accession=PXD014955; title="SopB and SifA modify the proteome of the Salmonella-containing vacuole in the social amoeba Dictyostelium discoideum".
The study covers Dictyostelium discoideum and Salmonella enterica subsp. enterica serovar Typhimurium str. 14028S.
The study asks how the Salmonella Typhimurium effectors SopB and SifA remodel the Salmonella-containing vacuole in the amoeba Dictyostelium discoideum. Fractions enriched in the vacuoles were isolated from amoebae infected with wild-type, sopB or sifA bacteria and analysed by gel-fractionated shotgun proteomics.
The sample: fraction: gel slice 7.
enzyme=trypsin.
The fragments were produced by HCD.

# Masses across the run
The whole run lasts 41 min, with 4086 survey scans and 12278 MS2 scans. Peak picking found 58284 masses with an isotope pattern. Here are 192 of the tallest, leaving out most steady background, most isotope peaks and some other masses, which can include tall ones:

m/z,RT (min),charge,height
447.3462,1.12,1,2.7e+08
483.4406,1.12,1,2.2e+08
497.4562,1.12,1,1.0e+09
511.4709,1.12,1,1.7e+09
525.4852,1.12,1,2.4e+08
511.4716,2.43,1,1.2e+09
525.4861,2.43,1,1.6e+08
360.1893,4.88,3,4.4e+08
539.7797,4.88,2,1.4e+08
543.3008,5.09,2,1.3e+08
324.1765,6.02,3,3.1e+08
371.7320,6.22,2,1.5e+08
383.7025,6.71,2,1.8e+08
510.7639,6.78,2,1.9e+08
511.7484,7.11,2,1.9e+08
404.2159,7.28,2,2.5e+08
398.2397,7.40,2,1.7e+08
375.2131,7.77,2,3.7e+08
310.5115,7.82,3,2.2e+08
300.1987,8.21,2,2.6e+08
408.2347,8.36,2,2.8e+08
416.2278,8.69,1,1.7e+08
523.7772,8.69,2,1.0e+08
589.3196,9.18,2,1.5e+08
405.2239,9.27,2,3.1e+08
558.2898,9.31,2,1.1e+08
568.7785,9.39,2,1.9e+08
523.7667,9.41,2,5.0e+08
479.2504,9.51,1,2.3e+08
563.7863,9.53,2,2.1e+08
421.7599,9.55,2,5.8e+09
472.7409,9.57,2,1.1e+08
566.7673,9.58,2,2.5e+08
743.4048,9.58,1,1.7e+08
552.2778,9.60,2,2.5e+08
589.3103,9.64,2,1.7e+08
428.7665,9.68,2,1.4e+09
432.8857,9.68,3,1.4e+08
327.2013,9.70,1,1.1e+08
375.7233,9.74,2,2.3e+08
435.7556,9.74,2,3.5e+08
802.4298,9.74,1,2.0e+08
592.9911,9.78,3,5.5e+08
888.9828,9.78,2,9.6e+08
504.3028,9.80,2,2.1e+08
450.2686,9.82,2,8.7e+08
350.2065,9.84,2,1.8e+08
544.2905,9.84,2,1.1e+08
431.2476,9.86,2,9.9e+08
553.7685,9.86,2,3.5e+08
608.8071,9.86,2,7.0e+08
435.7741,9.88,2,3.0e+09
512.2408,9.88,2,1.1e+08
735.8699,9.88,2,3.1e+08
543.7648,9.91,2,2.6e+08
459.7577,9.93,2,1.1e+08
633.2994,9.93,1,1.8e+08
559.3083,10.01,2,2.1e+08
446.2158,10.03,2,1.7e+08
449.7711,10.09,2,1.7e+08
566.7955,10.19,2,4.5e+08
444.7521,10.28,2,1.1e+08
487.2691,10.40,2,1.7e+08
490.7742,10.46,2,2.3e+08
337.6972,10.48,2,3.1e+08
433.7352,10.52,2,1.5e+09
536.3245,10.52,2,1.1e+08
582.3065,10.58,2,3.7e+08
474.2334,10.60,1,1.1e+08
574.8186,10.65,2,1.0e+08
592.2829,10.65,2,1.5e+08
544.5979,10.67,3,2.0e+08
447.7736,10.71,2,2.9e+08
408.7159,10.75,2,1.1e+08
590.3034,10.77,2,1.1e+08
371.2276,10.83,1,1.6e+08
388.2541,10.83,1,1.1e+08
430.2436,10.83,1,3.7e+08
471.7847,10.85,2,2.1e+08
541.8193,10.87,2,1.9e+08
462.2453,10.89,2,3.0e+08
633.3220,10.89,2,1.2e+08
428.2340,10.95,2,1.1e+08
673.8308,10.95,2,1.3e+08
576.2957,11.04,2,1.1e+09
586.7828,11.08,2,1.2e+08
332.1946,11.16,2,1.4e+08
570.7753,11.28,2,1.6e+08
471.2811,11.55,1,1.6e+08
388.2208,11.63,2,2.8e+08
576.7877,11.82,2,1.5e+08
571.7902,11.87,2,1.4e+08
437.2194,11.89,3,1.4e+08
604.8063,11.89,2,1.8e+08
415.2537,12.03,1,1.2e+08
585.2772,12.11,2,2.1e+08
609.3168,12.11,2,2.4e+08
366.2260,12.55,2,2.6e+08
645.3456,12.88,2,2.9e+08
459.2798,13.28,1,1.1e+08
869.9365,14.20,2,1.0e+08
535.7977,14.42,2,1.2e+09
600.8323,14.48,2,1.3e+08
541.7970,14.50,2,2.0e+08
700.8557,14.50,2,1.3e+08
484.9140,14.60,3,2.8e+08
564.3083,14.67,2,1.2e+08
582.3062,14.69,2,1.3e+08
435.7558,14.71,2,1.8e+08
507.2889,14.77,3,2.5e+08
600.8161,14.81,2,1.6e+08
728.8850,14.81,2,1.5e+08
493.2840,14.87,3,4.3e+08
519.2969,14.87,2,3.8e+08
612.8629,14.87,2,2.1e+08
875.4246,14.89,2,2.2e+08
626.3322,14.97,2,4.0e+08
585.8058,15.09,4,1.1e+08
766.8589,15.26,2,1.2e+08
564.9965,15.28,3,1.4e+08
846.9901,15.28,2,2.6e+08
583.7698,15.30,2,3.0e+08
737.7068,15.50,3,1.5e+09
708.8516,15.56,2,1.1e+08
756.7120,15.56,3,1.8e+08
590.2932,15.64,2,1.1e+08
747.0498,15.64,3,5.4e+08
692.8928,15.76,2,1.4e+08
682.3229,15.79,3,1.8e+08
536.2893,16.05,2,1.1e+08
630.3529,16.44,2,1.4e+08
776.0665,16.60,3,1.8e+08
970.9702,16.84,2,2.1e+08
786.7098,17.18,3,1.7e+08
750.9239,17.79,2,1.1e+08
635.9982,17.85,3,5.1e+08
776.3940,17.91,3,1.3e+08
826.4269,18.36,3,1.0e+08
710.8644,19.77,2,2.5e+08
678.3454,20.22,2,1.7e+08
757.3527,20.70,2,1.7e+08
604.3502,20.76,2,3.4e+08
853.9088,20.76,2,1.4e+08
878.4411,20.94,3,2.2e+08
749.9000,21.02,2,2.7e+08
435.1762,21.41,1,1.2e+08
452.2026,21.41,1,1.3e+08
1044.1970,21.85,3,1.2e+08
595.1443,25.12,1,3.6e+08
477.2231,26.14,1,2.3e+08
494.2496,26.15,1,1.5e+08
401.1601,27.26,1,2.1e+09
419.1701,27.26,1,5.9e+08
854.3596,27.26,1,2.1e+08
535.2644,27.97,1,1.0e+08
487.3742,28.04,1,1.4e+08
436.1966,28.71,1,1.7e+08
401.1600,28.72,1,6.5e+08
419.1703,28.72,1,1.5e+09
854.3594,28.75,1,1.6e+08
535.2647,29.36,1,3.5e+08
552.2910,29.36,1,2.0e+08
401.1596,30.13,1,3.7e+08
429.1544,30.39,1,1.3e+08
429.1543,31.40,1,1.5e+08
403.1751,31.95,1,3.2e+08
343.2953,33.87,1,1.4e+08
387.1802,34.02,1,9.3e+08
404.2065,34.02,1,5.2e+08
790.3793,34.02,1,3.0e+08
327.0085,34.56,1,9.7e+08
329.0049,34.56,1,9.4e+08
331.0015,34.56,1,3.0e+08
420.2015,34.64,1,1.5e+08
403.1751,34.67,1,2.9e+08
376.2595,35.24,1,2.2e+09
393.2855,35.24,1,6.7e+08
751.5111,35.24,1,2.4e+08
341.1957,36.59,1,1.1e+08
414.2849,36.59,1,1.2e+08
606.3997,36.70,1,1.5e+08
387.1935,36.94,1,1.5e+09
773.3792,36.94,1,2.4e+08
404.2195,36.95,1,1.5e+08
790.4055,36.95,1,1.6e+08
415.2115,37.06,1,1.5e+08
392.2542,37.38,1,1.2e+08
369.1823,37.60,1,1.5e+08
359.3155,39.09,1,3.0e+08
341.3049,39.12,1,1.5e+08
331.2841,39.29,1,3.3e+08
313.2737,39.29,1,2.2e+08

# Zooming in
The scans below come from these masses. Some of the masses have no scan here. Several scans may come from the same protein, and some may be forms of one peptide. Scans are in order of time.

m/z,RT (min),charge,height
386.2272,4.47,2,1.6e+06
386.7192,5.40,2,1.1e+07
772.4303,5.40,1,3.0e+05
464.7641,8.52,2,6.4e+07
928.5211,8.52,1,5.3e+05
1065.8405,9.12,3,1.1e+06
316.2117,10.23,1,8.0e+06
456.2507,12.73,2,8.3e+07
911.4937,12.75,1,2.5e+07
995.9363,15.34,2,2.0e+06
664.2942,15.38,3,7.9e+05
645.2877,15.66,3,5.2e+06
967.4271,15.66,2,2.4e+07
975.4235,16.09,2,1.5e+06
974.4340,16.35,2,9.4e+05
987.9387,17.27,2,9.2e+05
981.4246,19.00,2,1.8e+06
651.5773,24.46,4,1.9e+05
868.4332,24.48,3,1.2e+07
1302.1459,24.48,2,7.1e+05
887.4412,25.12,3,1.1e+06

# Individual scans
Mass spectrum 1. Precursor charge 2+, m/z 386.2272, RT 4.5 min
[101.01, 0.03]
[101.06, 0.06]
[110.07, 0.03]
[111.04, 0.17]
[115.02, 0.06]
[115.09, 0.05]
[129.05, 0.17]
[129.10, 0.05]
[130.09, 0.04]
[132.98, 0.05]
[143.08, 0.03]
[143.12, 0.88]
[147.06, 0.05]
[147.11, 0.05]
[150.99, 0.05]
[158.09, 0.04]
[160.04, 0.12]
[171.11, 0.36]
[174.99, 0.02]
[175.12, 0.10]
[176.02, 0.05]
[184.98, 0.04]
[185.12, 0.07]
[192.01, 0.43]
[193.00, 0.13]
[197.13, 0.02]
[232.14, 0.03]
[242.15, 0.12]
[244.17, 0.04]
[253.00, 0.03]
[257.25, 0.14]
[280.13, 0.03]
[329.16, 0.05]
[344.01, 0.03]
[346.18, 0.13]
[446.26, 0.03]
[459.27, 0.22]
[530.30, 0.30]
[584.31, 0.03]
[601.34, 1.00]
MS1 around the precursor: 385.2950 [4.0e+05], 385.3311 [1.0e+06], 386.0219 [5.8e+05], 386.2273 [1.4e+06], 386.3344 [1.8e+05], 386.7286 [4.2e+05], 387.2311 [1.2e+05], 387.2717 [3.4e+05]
Sequences that fit:
- AVAAINGR (99%)
Peak labels:
115.09,internal AA-CO
143.08,internal AA
143.12,a2
158.09,y1-NH3
171.11,b2
175.12,y1
232.14,y2
242.15,b3
329.16,y3-NH3
346.18,y3
459.27,y4
530.30,y5
584.31,y6-NH3
601.34,y6

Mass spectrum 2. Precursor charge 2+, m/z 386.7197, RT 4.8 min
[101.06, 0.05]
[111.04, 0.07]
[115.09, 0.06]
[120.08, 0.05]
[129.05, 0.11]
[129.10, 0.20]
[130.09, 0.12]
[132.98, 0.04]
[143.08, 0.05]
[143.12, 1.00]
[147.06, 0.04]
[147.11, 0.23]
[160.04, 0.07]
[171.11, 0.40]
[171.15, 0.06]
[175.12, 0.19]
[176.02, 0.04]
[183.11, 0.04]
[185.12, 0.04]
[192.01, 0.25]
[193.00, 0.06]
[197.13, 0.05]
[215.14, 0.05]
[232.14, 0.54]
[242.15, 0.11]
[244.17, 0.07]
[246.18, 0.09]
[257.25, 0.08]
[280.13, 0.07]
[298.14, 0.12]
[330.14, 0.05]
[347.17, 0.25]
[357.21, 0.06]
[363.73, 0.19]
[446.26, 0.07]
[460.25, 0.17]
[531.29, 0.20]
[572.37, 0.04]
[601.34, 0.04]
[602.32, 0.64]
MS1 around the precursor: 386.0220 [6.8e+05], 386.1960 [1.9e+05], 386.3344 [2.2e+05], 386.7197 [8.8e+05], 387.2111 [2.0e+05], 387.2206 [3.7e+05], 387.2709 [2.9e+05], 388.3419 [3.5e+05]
Compared with scan 1, this peptide measures about 0.99 Da heavier. Recurring here: scan 1's b2, b3, y1 and y2. Moved by the same mass: scan 1's y3 to 347.17, y4 to 460.25, y5 to 531.29, y6 to 602.32.
Sequences that fit:
- AVAAIN[Deamidated]GR (99%)
Peak labels:
115.09,internal AA-CO
143.08,internal AA
143.12,a2
171.11,b2
175.12,y1
232.14,y2
242.15,b3
330.14,y3-NH3
347.17,y3
460.25,y4
531.29,y5
602.32,y6

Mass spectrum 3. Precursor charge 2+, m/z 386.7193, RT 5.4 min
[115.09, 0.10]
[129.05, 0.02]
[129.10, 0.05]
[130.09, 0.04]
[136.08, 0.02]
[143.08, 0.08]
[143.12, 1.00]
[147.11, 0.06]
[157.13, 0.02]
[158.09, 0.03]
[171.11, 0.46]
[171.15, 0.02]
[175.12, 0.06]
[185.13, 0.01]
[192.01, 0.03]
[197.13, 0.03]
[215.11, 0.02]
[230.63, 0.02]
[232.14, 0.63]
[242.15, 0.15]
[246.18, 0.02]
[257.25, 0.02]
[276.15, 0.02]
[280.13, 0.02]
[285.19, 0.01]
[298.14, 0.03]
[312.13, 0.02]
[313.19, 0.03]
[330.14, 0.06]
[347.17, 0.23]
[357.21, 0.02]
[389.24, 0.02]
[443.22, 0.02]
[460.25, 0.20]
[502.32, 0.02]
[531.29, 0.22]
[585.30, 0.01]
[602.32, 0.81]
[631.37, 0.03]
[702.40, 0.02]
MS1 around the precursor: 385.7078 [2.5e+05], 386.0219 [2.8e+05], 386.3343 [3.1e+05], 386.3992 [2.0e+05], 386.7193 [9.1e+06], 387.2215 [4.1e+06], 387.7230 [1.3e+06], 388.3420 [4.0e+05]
The same precursor as scan 2. The peaks in common include scan 2's b2, b3, y1, y2, y3, y4, y5 and y6.
Sequences that fit:
- AVAAIN[Deamidated]GR (99%)
Peak labels:
115.09,internal AA-CO
143.08,internal AA
143.12,a2
157.13,internal AI-CO
158.09,y1-NH3
171.11,b2
175.12,y1
185.13,internal AI
215.11,y2-NH3
230.63,y4++
232.14,y2
242.15,b3
285.19,a4
313.19,b4
330.14,y3-NH3
347.17,y3
443.22,y4-NH3
460.25,y4
531.29,y5
585.30,y6-NH3
602.32,y6

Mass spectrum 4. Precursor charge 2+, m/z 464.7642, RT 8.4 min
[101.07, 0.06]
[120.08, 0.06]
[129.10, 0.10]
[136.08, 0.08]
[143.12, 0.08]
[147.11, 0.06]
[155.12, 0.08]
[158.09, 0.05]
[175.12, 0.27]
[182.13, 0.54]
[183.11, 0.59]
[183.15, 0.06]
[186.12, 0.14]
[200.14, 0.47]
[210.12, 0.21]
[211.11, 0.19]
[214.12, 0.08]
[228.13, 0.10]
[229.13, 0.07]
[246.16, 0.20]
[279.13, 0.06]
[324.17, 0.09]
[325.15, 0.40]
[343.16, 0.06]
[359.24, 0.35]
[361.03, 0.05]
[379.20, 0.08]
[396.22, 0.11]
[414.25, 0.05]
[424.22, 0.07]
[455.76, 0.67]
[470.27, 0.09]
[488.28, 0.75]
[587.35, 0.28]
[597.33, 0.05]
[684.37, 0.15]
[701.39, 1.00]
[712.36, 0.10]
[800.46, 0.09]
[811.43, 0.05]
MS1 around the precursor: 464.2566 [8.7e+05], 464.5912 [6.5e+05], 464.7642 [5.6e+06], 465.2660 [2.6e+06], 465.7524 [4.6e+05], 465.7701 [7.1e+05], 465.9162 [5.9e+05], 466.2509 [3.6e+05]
Sequences that fit:
- QVNVEIAR (99%)
Peak labels:
101.07,a1
158.09,y1-NH3
175.12,y1
186.12,internal VN-CO
200.14,a2
210.12,b2-H2O
211.11,b2-NH3
214.12,internal VN
228.13,b2
229.13,y2-NH3
246.16,y2
324.17,b3-H2O
325.15,b3-NH3
343.16,internal NVE
359.24,y3
424.22,b4-NH3
455.76,precursor-H2O++
470.27,y4-H2O
488.28,y4
587.35,y5
684.37,y6-NH3
701.39,y6
800.46,y7

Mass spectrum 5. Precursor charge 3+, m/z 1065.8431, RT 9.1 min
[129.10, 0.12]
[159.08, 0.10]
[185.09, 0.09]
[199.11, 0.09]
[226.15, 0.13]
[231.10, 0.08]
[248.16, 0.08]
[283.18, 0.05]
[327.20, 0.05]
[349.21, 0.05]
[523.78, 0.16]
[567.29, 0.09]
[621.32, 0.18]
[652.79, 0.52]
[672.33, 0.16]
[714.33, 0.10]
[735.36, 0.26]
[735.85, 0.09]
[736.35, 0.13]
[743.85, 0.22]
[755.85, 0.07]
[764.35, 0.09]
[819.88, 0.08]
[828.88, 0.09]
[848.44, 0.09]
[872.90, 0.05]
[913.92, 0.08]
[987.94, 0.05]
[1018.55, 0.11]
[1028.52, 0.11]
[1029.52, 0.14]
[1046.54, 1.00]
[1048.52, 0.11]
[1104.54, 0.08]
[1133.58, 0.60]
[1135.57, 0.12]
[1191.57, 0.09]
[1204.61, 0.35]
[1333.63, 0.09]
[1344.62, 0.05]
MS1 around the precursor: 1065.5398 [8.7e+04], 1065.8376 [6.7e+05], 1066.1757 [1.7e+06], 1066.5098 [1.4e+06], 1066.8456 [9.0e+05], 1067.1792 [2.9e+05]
Sequences that fit: unidentified

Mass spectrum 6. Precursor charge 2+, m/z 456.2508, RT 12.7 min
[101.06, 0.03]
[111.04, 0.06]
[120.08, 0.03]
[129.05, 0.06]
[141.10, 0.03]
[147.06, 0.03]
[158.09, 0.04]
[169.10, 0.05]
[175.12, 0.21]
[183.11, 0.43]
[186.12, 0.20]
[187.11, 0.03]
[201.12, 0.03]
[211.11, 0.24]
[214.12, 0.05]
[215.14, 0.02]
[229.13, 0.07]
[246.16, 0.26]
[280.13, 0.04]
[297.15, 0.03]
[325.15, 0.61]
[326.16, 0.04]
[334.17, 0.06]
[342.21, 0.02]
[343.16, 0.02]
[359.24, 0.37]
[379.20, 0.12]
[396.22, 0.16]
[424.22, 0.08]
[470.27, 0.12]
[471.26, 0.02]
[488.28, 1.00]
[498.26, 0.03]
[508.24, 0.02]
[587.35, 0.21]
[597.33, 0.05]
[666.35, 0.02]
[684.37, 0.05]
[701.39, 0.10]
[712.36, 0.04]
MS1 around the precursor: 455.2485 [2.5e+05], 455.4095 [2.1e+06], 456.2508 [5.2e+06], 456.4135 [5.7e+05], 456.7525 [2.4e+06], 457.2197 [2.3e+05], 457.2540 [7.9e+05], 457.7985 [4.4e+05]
Against scan 4, this peptide measures about 17.03 Da lighter. Shared peaks include scan 4's y1, y2, y3, y4, y5 and y6. Shifted by that mass: scan 4's b2 to 211.11.
Sequences that fit:
- [Gln->pyro-Glu]-QVNVEIAR (99%)
Peak labels:
158.09,y1-NH3
175.12,y1
183.11,a2
186.12,internal VN-CO
211.11,b2
214.12,internal VN
229.13,y2-NH3
246.16,y2
297.15,a3
325.15,b3
342.21,y3-NH3
343.16,internal NVE
359.24,y3
396.22,a4
424.22,b4
470.27,y4-H2O
488.28,y4
587.35,y5
684.37,y6-NH3
701.39,y6

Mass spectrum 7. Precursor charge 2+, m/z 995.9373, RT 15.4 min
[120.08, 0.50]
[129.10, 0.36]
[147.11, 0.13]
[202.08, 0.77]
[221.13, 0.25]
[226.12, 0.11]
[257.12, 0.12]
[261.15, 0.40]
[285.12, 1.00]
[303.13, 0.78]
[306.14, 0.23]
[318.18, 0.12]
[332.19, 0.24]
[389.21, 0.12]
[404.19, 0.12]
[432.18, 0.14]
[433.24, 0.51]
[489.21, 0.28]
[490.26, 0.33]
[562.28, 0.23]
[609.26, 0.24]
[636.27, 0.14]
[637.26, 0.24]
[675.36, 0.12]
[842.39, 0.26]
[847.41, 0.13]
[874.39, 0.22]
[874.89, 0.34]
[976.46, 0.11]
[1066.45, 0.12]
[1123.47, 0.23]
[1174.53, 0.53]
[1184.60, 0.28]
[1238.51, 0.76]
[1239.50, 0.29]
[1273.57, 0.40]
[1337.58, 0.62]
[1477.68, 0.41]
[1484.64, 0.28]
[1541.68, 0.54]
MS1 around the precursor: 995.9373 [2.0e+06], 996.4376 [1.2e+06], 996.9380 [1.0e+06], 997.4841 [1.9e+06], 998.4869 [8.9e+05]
Sequences that fit:
- SNTFGFVDM[Oxidation]ED[Carbamidomethyl]LETANK (85%)
Peak labels:
120.08,imm(F)
129.10,y1-H2O
147.11,y1
202.08,b2
261.15,y2
285.12,b3-H2O
303.13,b3
306.14,internal TFG
332.19,y3
432.18,b4-H2O
433.24,y4
489.21,b5-H2O
562.28,y5
636.27,b6-H2O
637.26,b6-NH3
675.36,y6
847.41,y7
976.46,y8
1238.51,y10
1337.58,y11
1477.68,y13-CH4SO
1484.64,y12
1541.68,y13

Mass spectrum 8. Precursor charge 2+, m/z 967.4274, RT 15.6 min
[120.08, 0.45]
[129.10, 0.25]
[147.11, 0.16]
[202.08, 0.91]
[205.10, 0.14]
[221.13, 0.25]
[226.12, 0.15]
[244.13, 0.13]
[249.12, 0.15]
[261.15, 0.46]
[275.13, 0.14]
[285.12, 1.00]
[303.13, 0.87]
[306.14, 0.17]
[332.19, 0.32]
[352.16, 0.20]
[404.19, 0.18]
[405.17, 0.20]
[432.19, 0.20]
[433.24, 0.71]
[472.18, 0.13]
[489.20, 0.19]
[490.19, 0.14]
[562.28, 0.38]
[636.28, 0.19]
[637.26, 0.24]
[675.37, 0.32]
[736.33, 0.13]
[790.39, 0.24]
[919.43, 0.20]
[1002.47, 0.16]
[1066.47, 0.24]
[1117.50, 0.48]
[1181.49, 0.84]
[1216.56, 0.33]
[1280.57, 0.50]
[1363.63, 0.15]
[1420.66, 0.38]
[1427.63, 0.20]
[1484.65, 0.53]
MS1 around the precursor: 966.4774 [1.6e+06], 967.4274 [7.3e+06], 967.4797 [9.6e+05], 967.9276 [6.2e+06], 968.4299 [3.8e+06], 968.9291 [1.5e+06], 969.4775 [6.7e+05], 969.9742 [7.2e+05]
Against scan 7, this peptide measures about 57.02 Da lighter. Recurring here: scan 7's b2, b3, y1, y2, y3, y4, y5 and y6. Moved by the same mass: that scan's y7 to 790.39, y8 to 919.43, y10 to 1181.49, y11 to 1280.57, y12 to 1427.63.
Sequences that fit:
- SNTFGFVDM[Oxidation]EDLETANK (99%)
Peak labels:
120.08,imm(F)
129.10,y1-H2O
147.11,y1
202.08,b2
205.10,internal FG
221.13,internal TF-CO
244.13,y2-NH3
249.12,internal TF
261.15,y2
275.13,a3
285.12,b3-H2O
303.13,b3
306.14,internal TFG
332.19,y3
352.16,internal FGF
432.19,b4-H2O
433.24,y4
489.20,b5-H2O
490.19,b5-NH3
562.28,y5
636.28,b6-H2O
637.26,b6-NH3
675.37,y6
736.33,b7-NH3
790.39,y7
919.43,y8
1002.47,y9-CH4SO
1066.47,y9
1117.50,y10-CH4SO
1181.49,y10
1216.56,y11-CH4SO
1280.57,y11
1363.63,y12-CH4SO
1420.66,y13-CH4SO
1427.63,y12
1484.65,y13

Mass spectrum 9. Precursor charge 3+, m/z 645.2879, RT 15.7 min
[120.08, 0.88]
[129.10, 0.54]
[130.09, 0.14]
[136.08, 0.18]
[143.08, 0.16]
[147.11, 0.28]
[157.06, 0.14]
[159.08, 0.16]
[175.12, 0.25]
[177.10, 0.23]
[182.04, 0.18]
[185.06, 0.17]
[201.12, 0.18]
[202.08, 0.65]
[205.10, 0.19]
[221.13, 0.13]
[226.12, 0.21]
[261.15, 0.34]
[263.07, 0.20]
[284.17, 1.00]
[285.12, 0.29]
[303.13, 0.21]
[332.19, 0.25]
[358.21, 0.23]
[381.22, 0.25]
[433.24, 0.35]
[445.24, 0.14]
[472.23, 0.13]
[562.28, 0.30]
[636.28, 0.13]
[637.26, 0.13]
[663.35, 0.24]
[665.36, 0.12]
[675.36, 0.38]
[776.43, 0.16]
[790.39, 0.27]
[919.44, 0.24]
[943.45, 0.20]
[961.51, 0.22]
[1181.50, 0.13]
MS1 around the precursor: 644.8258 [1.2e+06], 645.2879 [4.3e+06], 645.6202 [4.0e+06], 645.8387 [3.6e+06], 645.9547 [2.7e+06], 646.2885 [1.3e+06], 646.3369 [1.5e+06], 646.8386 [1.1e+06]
Same neutral mass as scan 8, in a different charge state and at about the same time. The peaks in common include that scan's y2, y3, y4, y5, y6, y7, y8 and y10.
Sequences that fit:
- SNTFGFVDM[Oxidation]EDLETANK (99%)
Peak labels:
120.08,imm(F)
129.10,y1-H2O
130.09,y1-NH3
147.11,y1
177.10,internal FG-CO
185.06,b2-NH3
202.08,b2
205.10,internal FG
261.15,y2
263.07,internal DM[Oxidation]
285.12,b3-H2O
303.13,b3
332.19,y3
433.24,y4
562.28,y5
636.28,b6-H2O
637.26,b6-NH3
675.36,y6
790.39,y7
919.44,y8
1181.50,y10

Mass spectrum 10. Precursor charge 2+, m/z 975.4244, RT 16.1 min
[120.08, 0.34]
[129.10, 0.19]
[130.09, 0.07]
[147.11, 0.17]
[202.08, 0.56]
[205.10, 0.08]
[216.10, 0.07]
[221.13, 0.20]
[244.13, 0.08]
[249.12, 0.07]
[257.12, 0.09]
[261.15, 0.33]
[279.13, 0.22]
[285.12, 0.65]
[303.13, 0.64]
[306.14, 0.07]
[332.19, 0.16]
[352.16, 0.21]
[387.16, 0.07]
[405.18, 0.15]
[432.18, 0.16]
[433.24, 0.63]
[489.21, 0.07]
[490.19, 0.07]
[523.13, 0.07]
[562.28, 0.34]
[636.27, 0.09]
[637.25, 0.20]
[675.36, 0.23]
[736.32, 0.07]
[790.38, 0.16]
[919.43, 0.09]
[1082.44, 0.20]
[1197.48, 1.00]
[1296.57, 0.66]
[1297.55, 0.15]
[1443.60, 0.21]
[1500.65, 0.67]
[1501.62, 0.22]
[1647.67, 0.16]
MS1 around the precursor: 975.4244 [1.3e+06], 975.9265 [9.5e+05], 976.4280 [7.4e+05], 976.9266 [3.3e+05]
Relative to scan 9, the neutral mass is about 15.99 Da heavier. Shared peaks include that scan's y1, y2, y3, y4, y5, y6, y7 and y8. Shifted by that mass: that scan's y10 to 1197.48.
Sequences that fit:
- SNTFGFVDM[Dioxidation]EDLETANK (90%)
Peak labels:
120.08,imm(F)
129.10,y1-H2O
130.09,y1-NH3
147.11,y1
202.08,b2
205.10,internal FG
216.10,internal NT
221.13,internal TF-CO
244.13,y2-NH3
249.12,internal TF
261.15,y2
285.12,b3-H2O
303.13,b3
306.14,internal TFG
332.19,y3
352.16,internal FGF
432.18,b4-H2O
433.24,y4
489.21,b5-H2O
490.19,b5-NH3
523.13,internal DM[Dioxidation]ED
562.28,y5
636.27,b6-H2O
637.25,b6-NH3
675.36,y6
736.32,b7-NH3
790.38,y7
919.43,y8
1197.48,y10
1296.57,y11
1500.65,y13

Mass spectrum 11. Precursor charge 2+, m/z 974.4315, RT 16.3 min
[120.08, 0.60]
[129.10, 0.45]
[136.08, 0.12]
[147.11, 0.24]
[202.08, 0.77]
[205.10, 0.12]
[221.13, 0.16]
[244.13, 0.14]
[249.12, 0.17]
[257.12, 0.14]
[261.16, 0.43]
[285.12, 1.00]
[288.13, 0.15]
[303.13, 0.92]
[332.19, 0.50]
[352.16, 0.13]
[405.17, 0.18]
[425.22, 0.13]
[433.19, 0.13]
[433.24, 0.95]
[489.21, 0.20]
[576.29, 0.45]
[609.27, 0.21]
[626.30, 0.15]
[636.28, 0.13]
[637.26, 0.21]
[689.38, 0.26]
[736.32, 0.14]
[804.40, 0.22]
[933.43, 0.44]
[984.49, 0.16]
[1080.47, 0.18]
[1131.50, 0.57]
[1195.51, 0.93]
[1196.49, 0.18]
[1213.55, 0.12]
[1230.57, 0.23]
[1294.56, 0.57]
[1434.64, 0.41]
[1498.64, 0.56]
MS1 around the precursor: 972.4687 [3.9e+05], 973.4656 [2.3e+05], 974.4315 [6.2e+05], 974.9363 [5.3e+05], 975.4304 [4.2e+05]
Against scan 9, this peptide measures about 14.01 Da heavier. Shared peaks include that scan's b2, b3, y1, y2, y3 and y4. Moved by the same mass: scan 9's y5 to 576.29, y6 to 689.38, y7 to 804.40, y8 to 933.43, y10 to 1195.51.
Sequences that fit:
- SNTFGFVDM[Oxidation]EDLE[Methyl]TANK (90%)
Peak labels:
120.08,imm(F)
129.10,y1-H2O
147.11,y1
202.08,b2
205.10,internal FG
221.13,internal TF-CO
244.13,y2-NH3
249.12,internal TF
261.16,y2
285.12,b3-H2O
303.13,b3
332.19,y3
352.16,internal FGF
433.24,y4
489.21,b5-H2O
576.29,y5
636.28,b6-H2O
637.26,b6-NH3
689.38,y6
736.32,b7-NH3
804.40,y7
933.43,y8
1080.47,y9
1131.50,y10-CH4SO
1195.51,y10
1230.57,y11-CH4SO
1294.56,y11
1498.64,y13

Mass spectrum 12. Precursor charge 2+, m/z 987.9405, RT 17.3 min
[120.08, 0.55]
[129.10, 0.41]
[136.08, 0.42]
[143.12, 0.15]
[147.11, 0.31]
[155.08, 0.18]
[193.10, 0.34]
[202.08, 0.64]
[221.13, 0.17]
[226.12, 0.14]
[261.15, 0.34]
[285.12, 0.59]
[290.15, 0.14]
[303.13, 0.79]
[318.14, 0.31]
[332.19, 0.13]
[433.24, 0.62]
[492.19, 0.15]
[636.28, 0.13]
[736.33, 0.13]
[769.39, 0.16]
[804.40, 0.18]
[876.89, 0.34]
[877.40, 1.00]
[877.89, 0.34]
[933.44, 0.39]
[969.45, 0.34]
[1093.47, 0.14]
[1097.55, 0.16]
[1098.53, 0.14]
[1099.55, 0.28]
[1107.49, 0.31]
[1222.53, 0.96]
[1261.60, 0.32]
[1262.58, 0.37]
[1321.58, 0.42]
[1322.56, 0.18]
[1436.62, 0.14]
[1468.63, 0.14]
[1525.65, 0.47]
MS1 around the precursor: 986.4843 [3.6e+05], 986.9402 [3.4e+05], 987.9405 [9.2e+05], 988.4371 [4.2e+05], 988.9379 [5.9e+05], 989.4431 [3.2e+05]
Sequences that fit:
- SNTFGFVDMED[Carbamidomethyl]LETANK (25%)
- SNTFGFVDMEDLE[Carbamidomethyl]TANK (20%)
- SNTFGFVDME[Carbamidomethyl]DLETANK (20%)
The site of the modification is ambiguous.
Peak labels for the leading candidate:
120.08,imm(F)
129.10,y1-H2O
147.11,y1
202.08,b2
261.15,y2
285.12,b3-H2O
303.13,b3
332.19,y3
433.24,y4
636.28,b6-H2O
736.33,b7-NH3
1107.49,y9
1222.53,y10
1321.58,y11

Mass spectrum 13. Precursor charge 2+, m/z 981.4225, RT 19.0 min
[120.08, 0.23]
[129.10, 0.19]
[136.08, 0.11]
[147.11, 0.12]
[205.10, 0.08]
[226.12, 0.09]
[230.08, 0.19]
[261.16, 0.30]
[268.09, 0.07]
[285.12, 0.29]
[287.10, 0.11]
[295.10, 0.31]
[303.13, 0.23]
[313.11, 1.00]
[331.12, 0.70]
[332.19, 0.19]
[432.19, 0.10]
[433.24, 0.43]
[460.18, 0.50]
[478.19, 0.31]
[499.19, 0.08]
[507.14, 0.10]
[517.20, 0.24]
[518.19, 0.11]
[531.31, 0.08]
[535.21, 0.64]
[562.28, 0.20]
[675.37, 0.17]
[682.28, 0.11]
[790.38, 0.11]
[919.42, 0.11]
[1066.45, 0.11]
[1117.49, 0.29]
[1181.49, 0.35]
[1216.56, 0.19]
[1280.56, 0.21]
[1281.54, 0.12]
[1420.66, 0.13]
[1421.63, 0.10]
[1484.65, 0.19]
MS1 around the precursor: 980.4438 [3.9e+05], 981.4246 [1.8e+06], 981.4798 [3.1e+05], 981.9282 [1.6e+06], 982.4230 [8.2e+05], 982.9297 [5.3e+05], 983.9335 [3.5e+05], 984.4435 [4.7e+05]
Against scan 9, this peptide measures about 27.99 Da heavier. Recurring here: that scan's y2, y3, y4, y5, y6, y7, y8 and y10. Shifted by that mass: that scan's b2 to 230.08, b3 to 331.12.
Sequences that fit:
- [Formyl]-SNTFGFVDM[Oxidation]EDLETANK (85%)
- S[Formyl]NTFGFVDM[Oxidation]EDLETANK (5%)
The site of the modification is ambiguous.
Peak labels for the leading candidate:
120.08,imm(F)
129.10,y1-H2O
147.11,y1
205.10,internal FG
230.08,b2
261.16,y2
303.13,a3
313.11,b3-H2O
331.12,b3
332.19,y3
433.24,y4
460.18,b4-H2O
478.19,b4
507.14,internal DM[Oxidation]ED
517.20,b5-H2O
518.19,b5-NH3
535.21,b5
562.28,y5
675.37,y6
682.28,b6
790.38,y7
919.42,y8
1066.45,y9
1117.49,y10-CH4SO
1181.49,y10
1216.56,y11-CH4SO
1280.56,y11
1484.65,y13

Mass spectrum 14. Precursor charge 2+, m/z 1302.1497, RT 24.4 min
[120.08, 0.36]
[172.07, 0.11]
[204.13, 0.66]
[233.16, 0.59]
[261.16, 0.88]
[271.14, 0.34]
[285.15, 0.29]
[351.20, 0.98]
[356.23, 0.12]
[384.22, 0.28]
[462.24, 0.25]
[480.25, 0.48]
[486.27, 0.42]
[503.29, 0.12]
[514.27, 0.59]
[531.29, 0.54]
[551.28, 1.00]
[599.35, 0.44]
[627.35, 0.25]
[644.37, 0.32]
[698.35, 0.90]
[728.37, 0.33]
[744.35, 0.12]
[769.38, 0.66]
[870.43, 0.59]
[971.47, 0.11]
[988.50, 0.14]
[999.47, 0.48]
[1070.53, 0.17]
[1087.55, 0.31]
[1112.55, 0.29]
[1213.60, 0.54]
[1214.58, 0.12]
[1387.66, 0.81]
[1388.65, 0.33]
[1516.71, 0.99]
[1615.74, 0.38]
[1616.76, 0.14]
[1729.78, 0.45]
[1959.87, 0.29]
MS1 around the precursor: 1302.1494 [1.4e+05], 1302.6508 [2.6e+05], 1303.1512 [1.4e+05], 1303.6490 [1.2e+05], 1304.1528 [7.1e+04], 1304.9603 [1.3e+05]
Sequences that fit:
- IFVGNLTENVESSTLETAFAEFGK (99%)
Peak labels:
120.08,imm(F)
172.07,internal GN
204.13,y2
233.16,a2
261.16,b2
271.14,internal VGN
285.15,internal GNL
351.20,y3
384.22,internal VGNL
462.24,y4-H2O
480.25,y4
503.29,a5
514.27,b5-NH3
531.29,b5
551.28,y5
627.35,b6-NH3
644.37,b6
698.35,y6
769.38,y7
870.43,y8
971.47,b9-NH3
988.50,b9
999.47,y9
1070.53,b10-NH3
1112.55,y10
1213.60,y11
1387.66,y13
1516.71,y14

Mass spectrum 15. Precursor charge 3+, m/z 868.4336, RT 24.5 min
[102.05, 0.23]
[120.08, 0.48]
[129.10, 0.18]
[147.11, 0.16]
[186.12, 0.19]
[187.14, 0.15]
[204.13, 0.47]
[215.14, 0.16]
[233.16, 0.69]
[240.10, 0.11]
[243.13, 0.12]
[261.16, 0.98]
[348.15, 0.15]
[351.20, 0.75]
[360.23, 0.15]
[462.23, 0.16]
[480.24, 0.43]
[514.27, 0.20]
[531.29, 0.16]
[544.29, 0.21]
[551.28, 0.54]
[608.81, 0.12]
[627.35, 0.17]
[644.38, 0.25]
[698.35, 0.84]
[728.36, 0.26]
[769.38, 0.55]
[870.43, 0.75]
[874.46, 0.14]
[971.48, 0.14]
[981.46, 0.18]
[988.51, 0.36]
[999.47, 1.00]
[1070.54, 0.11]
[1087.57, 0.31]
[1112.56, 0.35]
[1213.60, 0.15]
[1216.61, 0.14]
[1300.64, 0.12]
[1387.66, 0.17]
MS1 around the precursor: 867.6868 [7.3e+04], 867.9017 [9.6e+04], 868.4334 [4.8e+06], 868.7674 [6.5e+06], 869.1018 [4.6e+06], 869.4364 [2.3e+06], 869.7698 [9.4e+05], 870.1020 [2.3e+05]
Same neutral mass as scan 14, in a different charge state and at about the same time. The peaks in common include that scan's y5, y6, y7, y8, y9, y10, y11 and y13.
Sequences that fit:
- IFVGNLTENVESSTLETAFAEFGK (99%)
Peak labels:
102.05,imm(E)
120.08,imm(F)
129.10,y1-H2O
147.11,y1
186.12,y2-H2O
187.14,internal LT-CO
204.13,y2
215.14,internal LT
233.16,a2
243.13,internal LE
261.16,b2
348.15,internal FAE
351.20,y3
360.23,b3
462.23,y4-H2O
480.24,y4
514.27,b5-NH3
531.29,b5
551.28,y5
627.35,b6-NH3
644.38,b6
698.35,y6
769.38,y7
870.43,y8
874.46,b8
971.48,b9-NH3
981.46,y9-H2O
988.51,b9
999.47,y9
1070.54,b10-NH3
1087.57,b10
1112.56,y10
1213.60,y11
1216.61,b11
1300.64,y12
1387.66,y13

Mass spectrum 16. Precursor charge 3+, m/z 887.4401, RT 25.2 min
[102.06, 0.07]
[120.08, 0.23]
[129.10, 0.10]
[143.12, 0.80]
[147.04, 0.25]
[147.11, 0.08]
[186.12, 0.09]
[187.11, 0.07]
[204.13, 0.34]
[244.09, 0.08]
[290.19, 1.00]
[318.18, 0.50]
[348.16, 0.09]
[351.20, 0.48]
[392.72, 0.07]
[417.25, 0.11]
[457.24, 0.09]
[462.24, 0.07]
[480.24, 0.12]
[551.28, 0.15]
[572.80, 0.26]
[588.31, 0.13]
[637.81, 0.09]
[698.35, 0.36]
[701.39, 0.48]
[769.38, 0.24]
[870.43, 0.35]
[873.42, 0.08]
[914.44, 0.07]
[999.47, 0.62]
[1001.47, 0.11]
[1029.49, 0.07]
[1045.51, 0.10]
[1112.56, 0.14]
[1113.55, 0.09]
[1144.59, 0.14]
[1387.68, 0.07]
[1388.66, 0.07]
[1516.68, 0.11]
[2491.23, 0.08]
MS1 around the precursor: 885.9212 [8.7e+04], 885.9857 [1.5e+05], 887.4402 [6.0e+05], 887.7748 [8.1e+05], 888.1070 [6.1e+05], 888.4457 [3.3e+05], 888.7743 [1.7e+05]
Relative to scan 14, this peptide measures about 57.01 Da heavier. Recurring here: that scan's y4, y5, y6, y7, y8, y9, y10 and y13. Shifted by that mass: that scan's b2 to 318.18, b5 to 588.31, b6 to 701.39, b9 to 1045.51.
Sequences that fit:
- [Carbamidomethyl]-IFVGNLTENVESSTLETAFAEFGK (65%)
Peak labels:
102.06,imm(E)
120.08,imm(F)
129.10,y1-H2O
143.12,a1
147.11,y1
186.12,y2-H2O
187.11,y2-NH3
204.13,y2
244.09,internal EN
290.19,a2
318.18,b2
348.16,internal FAE
351.20,y3
417.25,b3
462.24,y4-H2O
480.24,y4
551.28,y5
588.31,b5
698.35,y6
701.39,b6
769.38,y7
870.43,y8
914.44,b8-NH3
999.47,y9
1045.51,b9
1112.56,y10
1144.59,b10
1387.68,y13

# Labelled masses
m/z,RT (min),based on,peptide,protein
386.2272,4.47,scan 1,AVAAINGR,RNA-binding region RNP-1 domain-containing protein (Q54Q30)
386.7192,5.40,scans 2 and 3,AVAAIN[Deamidated]GR,RNA-binding region RNP-1 domain-containing protein (Q54Q30)
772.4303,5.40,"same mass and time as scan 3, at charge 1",AVAAIN[Deamidated]GR,RNA-binding region RNP-1 domain-containing protein (Q54Q30)
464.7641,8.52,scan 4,QVNVEIAR,RNA-binding region RNP-1 domain-containing protein (Q54Q30)
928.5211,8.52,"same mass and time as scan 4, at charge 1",QVNVEIAR,RNA-binding region RNP-1 domain-containing protein (Q54Q30)
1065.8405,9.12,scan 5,unassigned,-
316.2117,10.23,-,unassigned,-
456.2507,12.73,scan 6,[Gln->pyro-Glu]-QVNVEIAR,RNA-binding region RNP-1 domain-containing protein (Q54Q30)
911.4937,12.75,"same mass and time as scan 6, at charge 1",[Gln->pyro-Glu]-QVNVEIAR,RNA-binding region RNP-1 domain-containing protein (Q54Q30)
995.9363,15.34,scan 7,SNTFGFVDM[Oxidation]ED[Carbamidomethyl]LETANK,RNA-binding region RNP-1 domain-containing protein (Q54Q30)
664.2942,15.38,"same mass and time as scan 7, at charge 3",SNTFGFVDM[Oxidation]ED[Carbamidomethyl]LETANK,RNA-binding region RNP-1 domain-containing protein (Q54Q30)
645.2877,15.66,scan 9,SNTFGFVDM[Oxidation]EDLETANK,RNA-binding region RNP-1 domain-containing protein (Q54Q30)
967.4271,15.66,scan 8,SNTFGFVDM[Oxidation]EDLETANK,RNA-binding region RNP-1 domain-containing protein (Q54Q30)
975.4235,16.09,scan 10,SNTFGFVDM[Dioxidation]EDLETANK,RNA-binding region RNP-1 domain-containing protein (Q54Q30)
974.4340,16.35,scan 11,SNTFGFVDM[Oxidation]EDLE[Methyl]TANK,RNA-binding region RNP-1 domain-containing protein (Q54Q30)
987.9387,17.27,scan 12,SNTFGFVDMED[Carbamidomethyl]LETANK (only a guess),"RNA-binding region RNP-1 domain-containing protein (Q54Q30), if the peptide is right"
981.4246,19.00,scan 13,[Formyl]-SNTFGFVDM[Oxidation]EDLETANK (site uncertain),RNA-binding region RNP-1 domain-containing protein (Q54Q30)
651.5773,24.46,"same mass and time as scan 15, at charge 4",IFVGNLTENVESSTLETAFAEFGK,RNA-binding region RNP-1 domain-containing protein (Q54Q30)
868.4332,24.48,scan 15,IFVGNLTENVESSTLETAFAEFGK,RNA-binding region RNP-1 domain-containing protein (Q54Q30)
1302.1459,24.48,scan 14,IFVGNLTENVESSTLETAFAEFGK,RNA-binding region RNP-1 domain-containing protein (Q54Q30)
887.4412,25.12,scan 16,[Carbamidomethyl]-IFVGNLTENVESSTLETAFAEFGK (uncertain),"RNA-binding region RNP-1 domain-containing protein (Q54Q30), if the peptide is right"

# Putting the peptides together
- Scans 1, 2, 3, 4, 6, 7, 8, 9, 10, 11, 13, 14 and 15: 4 peptides of RNA-binding region RNP-1 domain-containing protein (DDB_G0284167, Q54Q30). These scans cover residues 19-42, 55-79 and 85-92 of its 293 residues. Scans 12 and 16 may belong here too.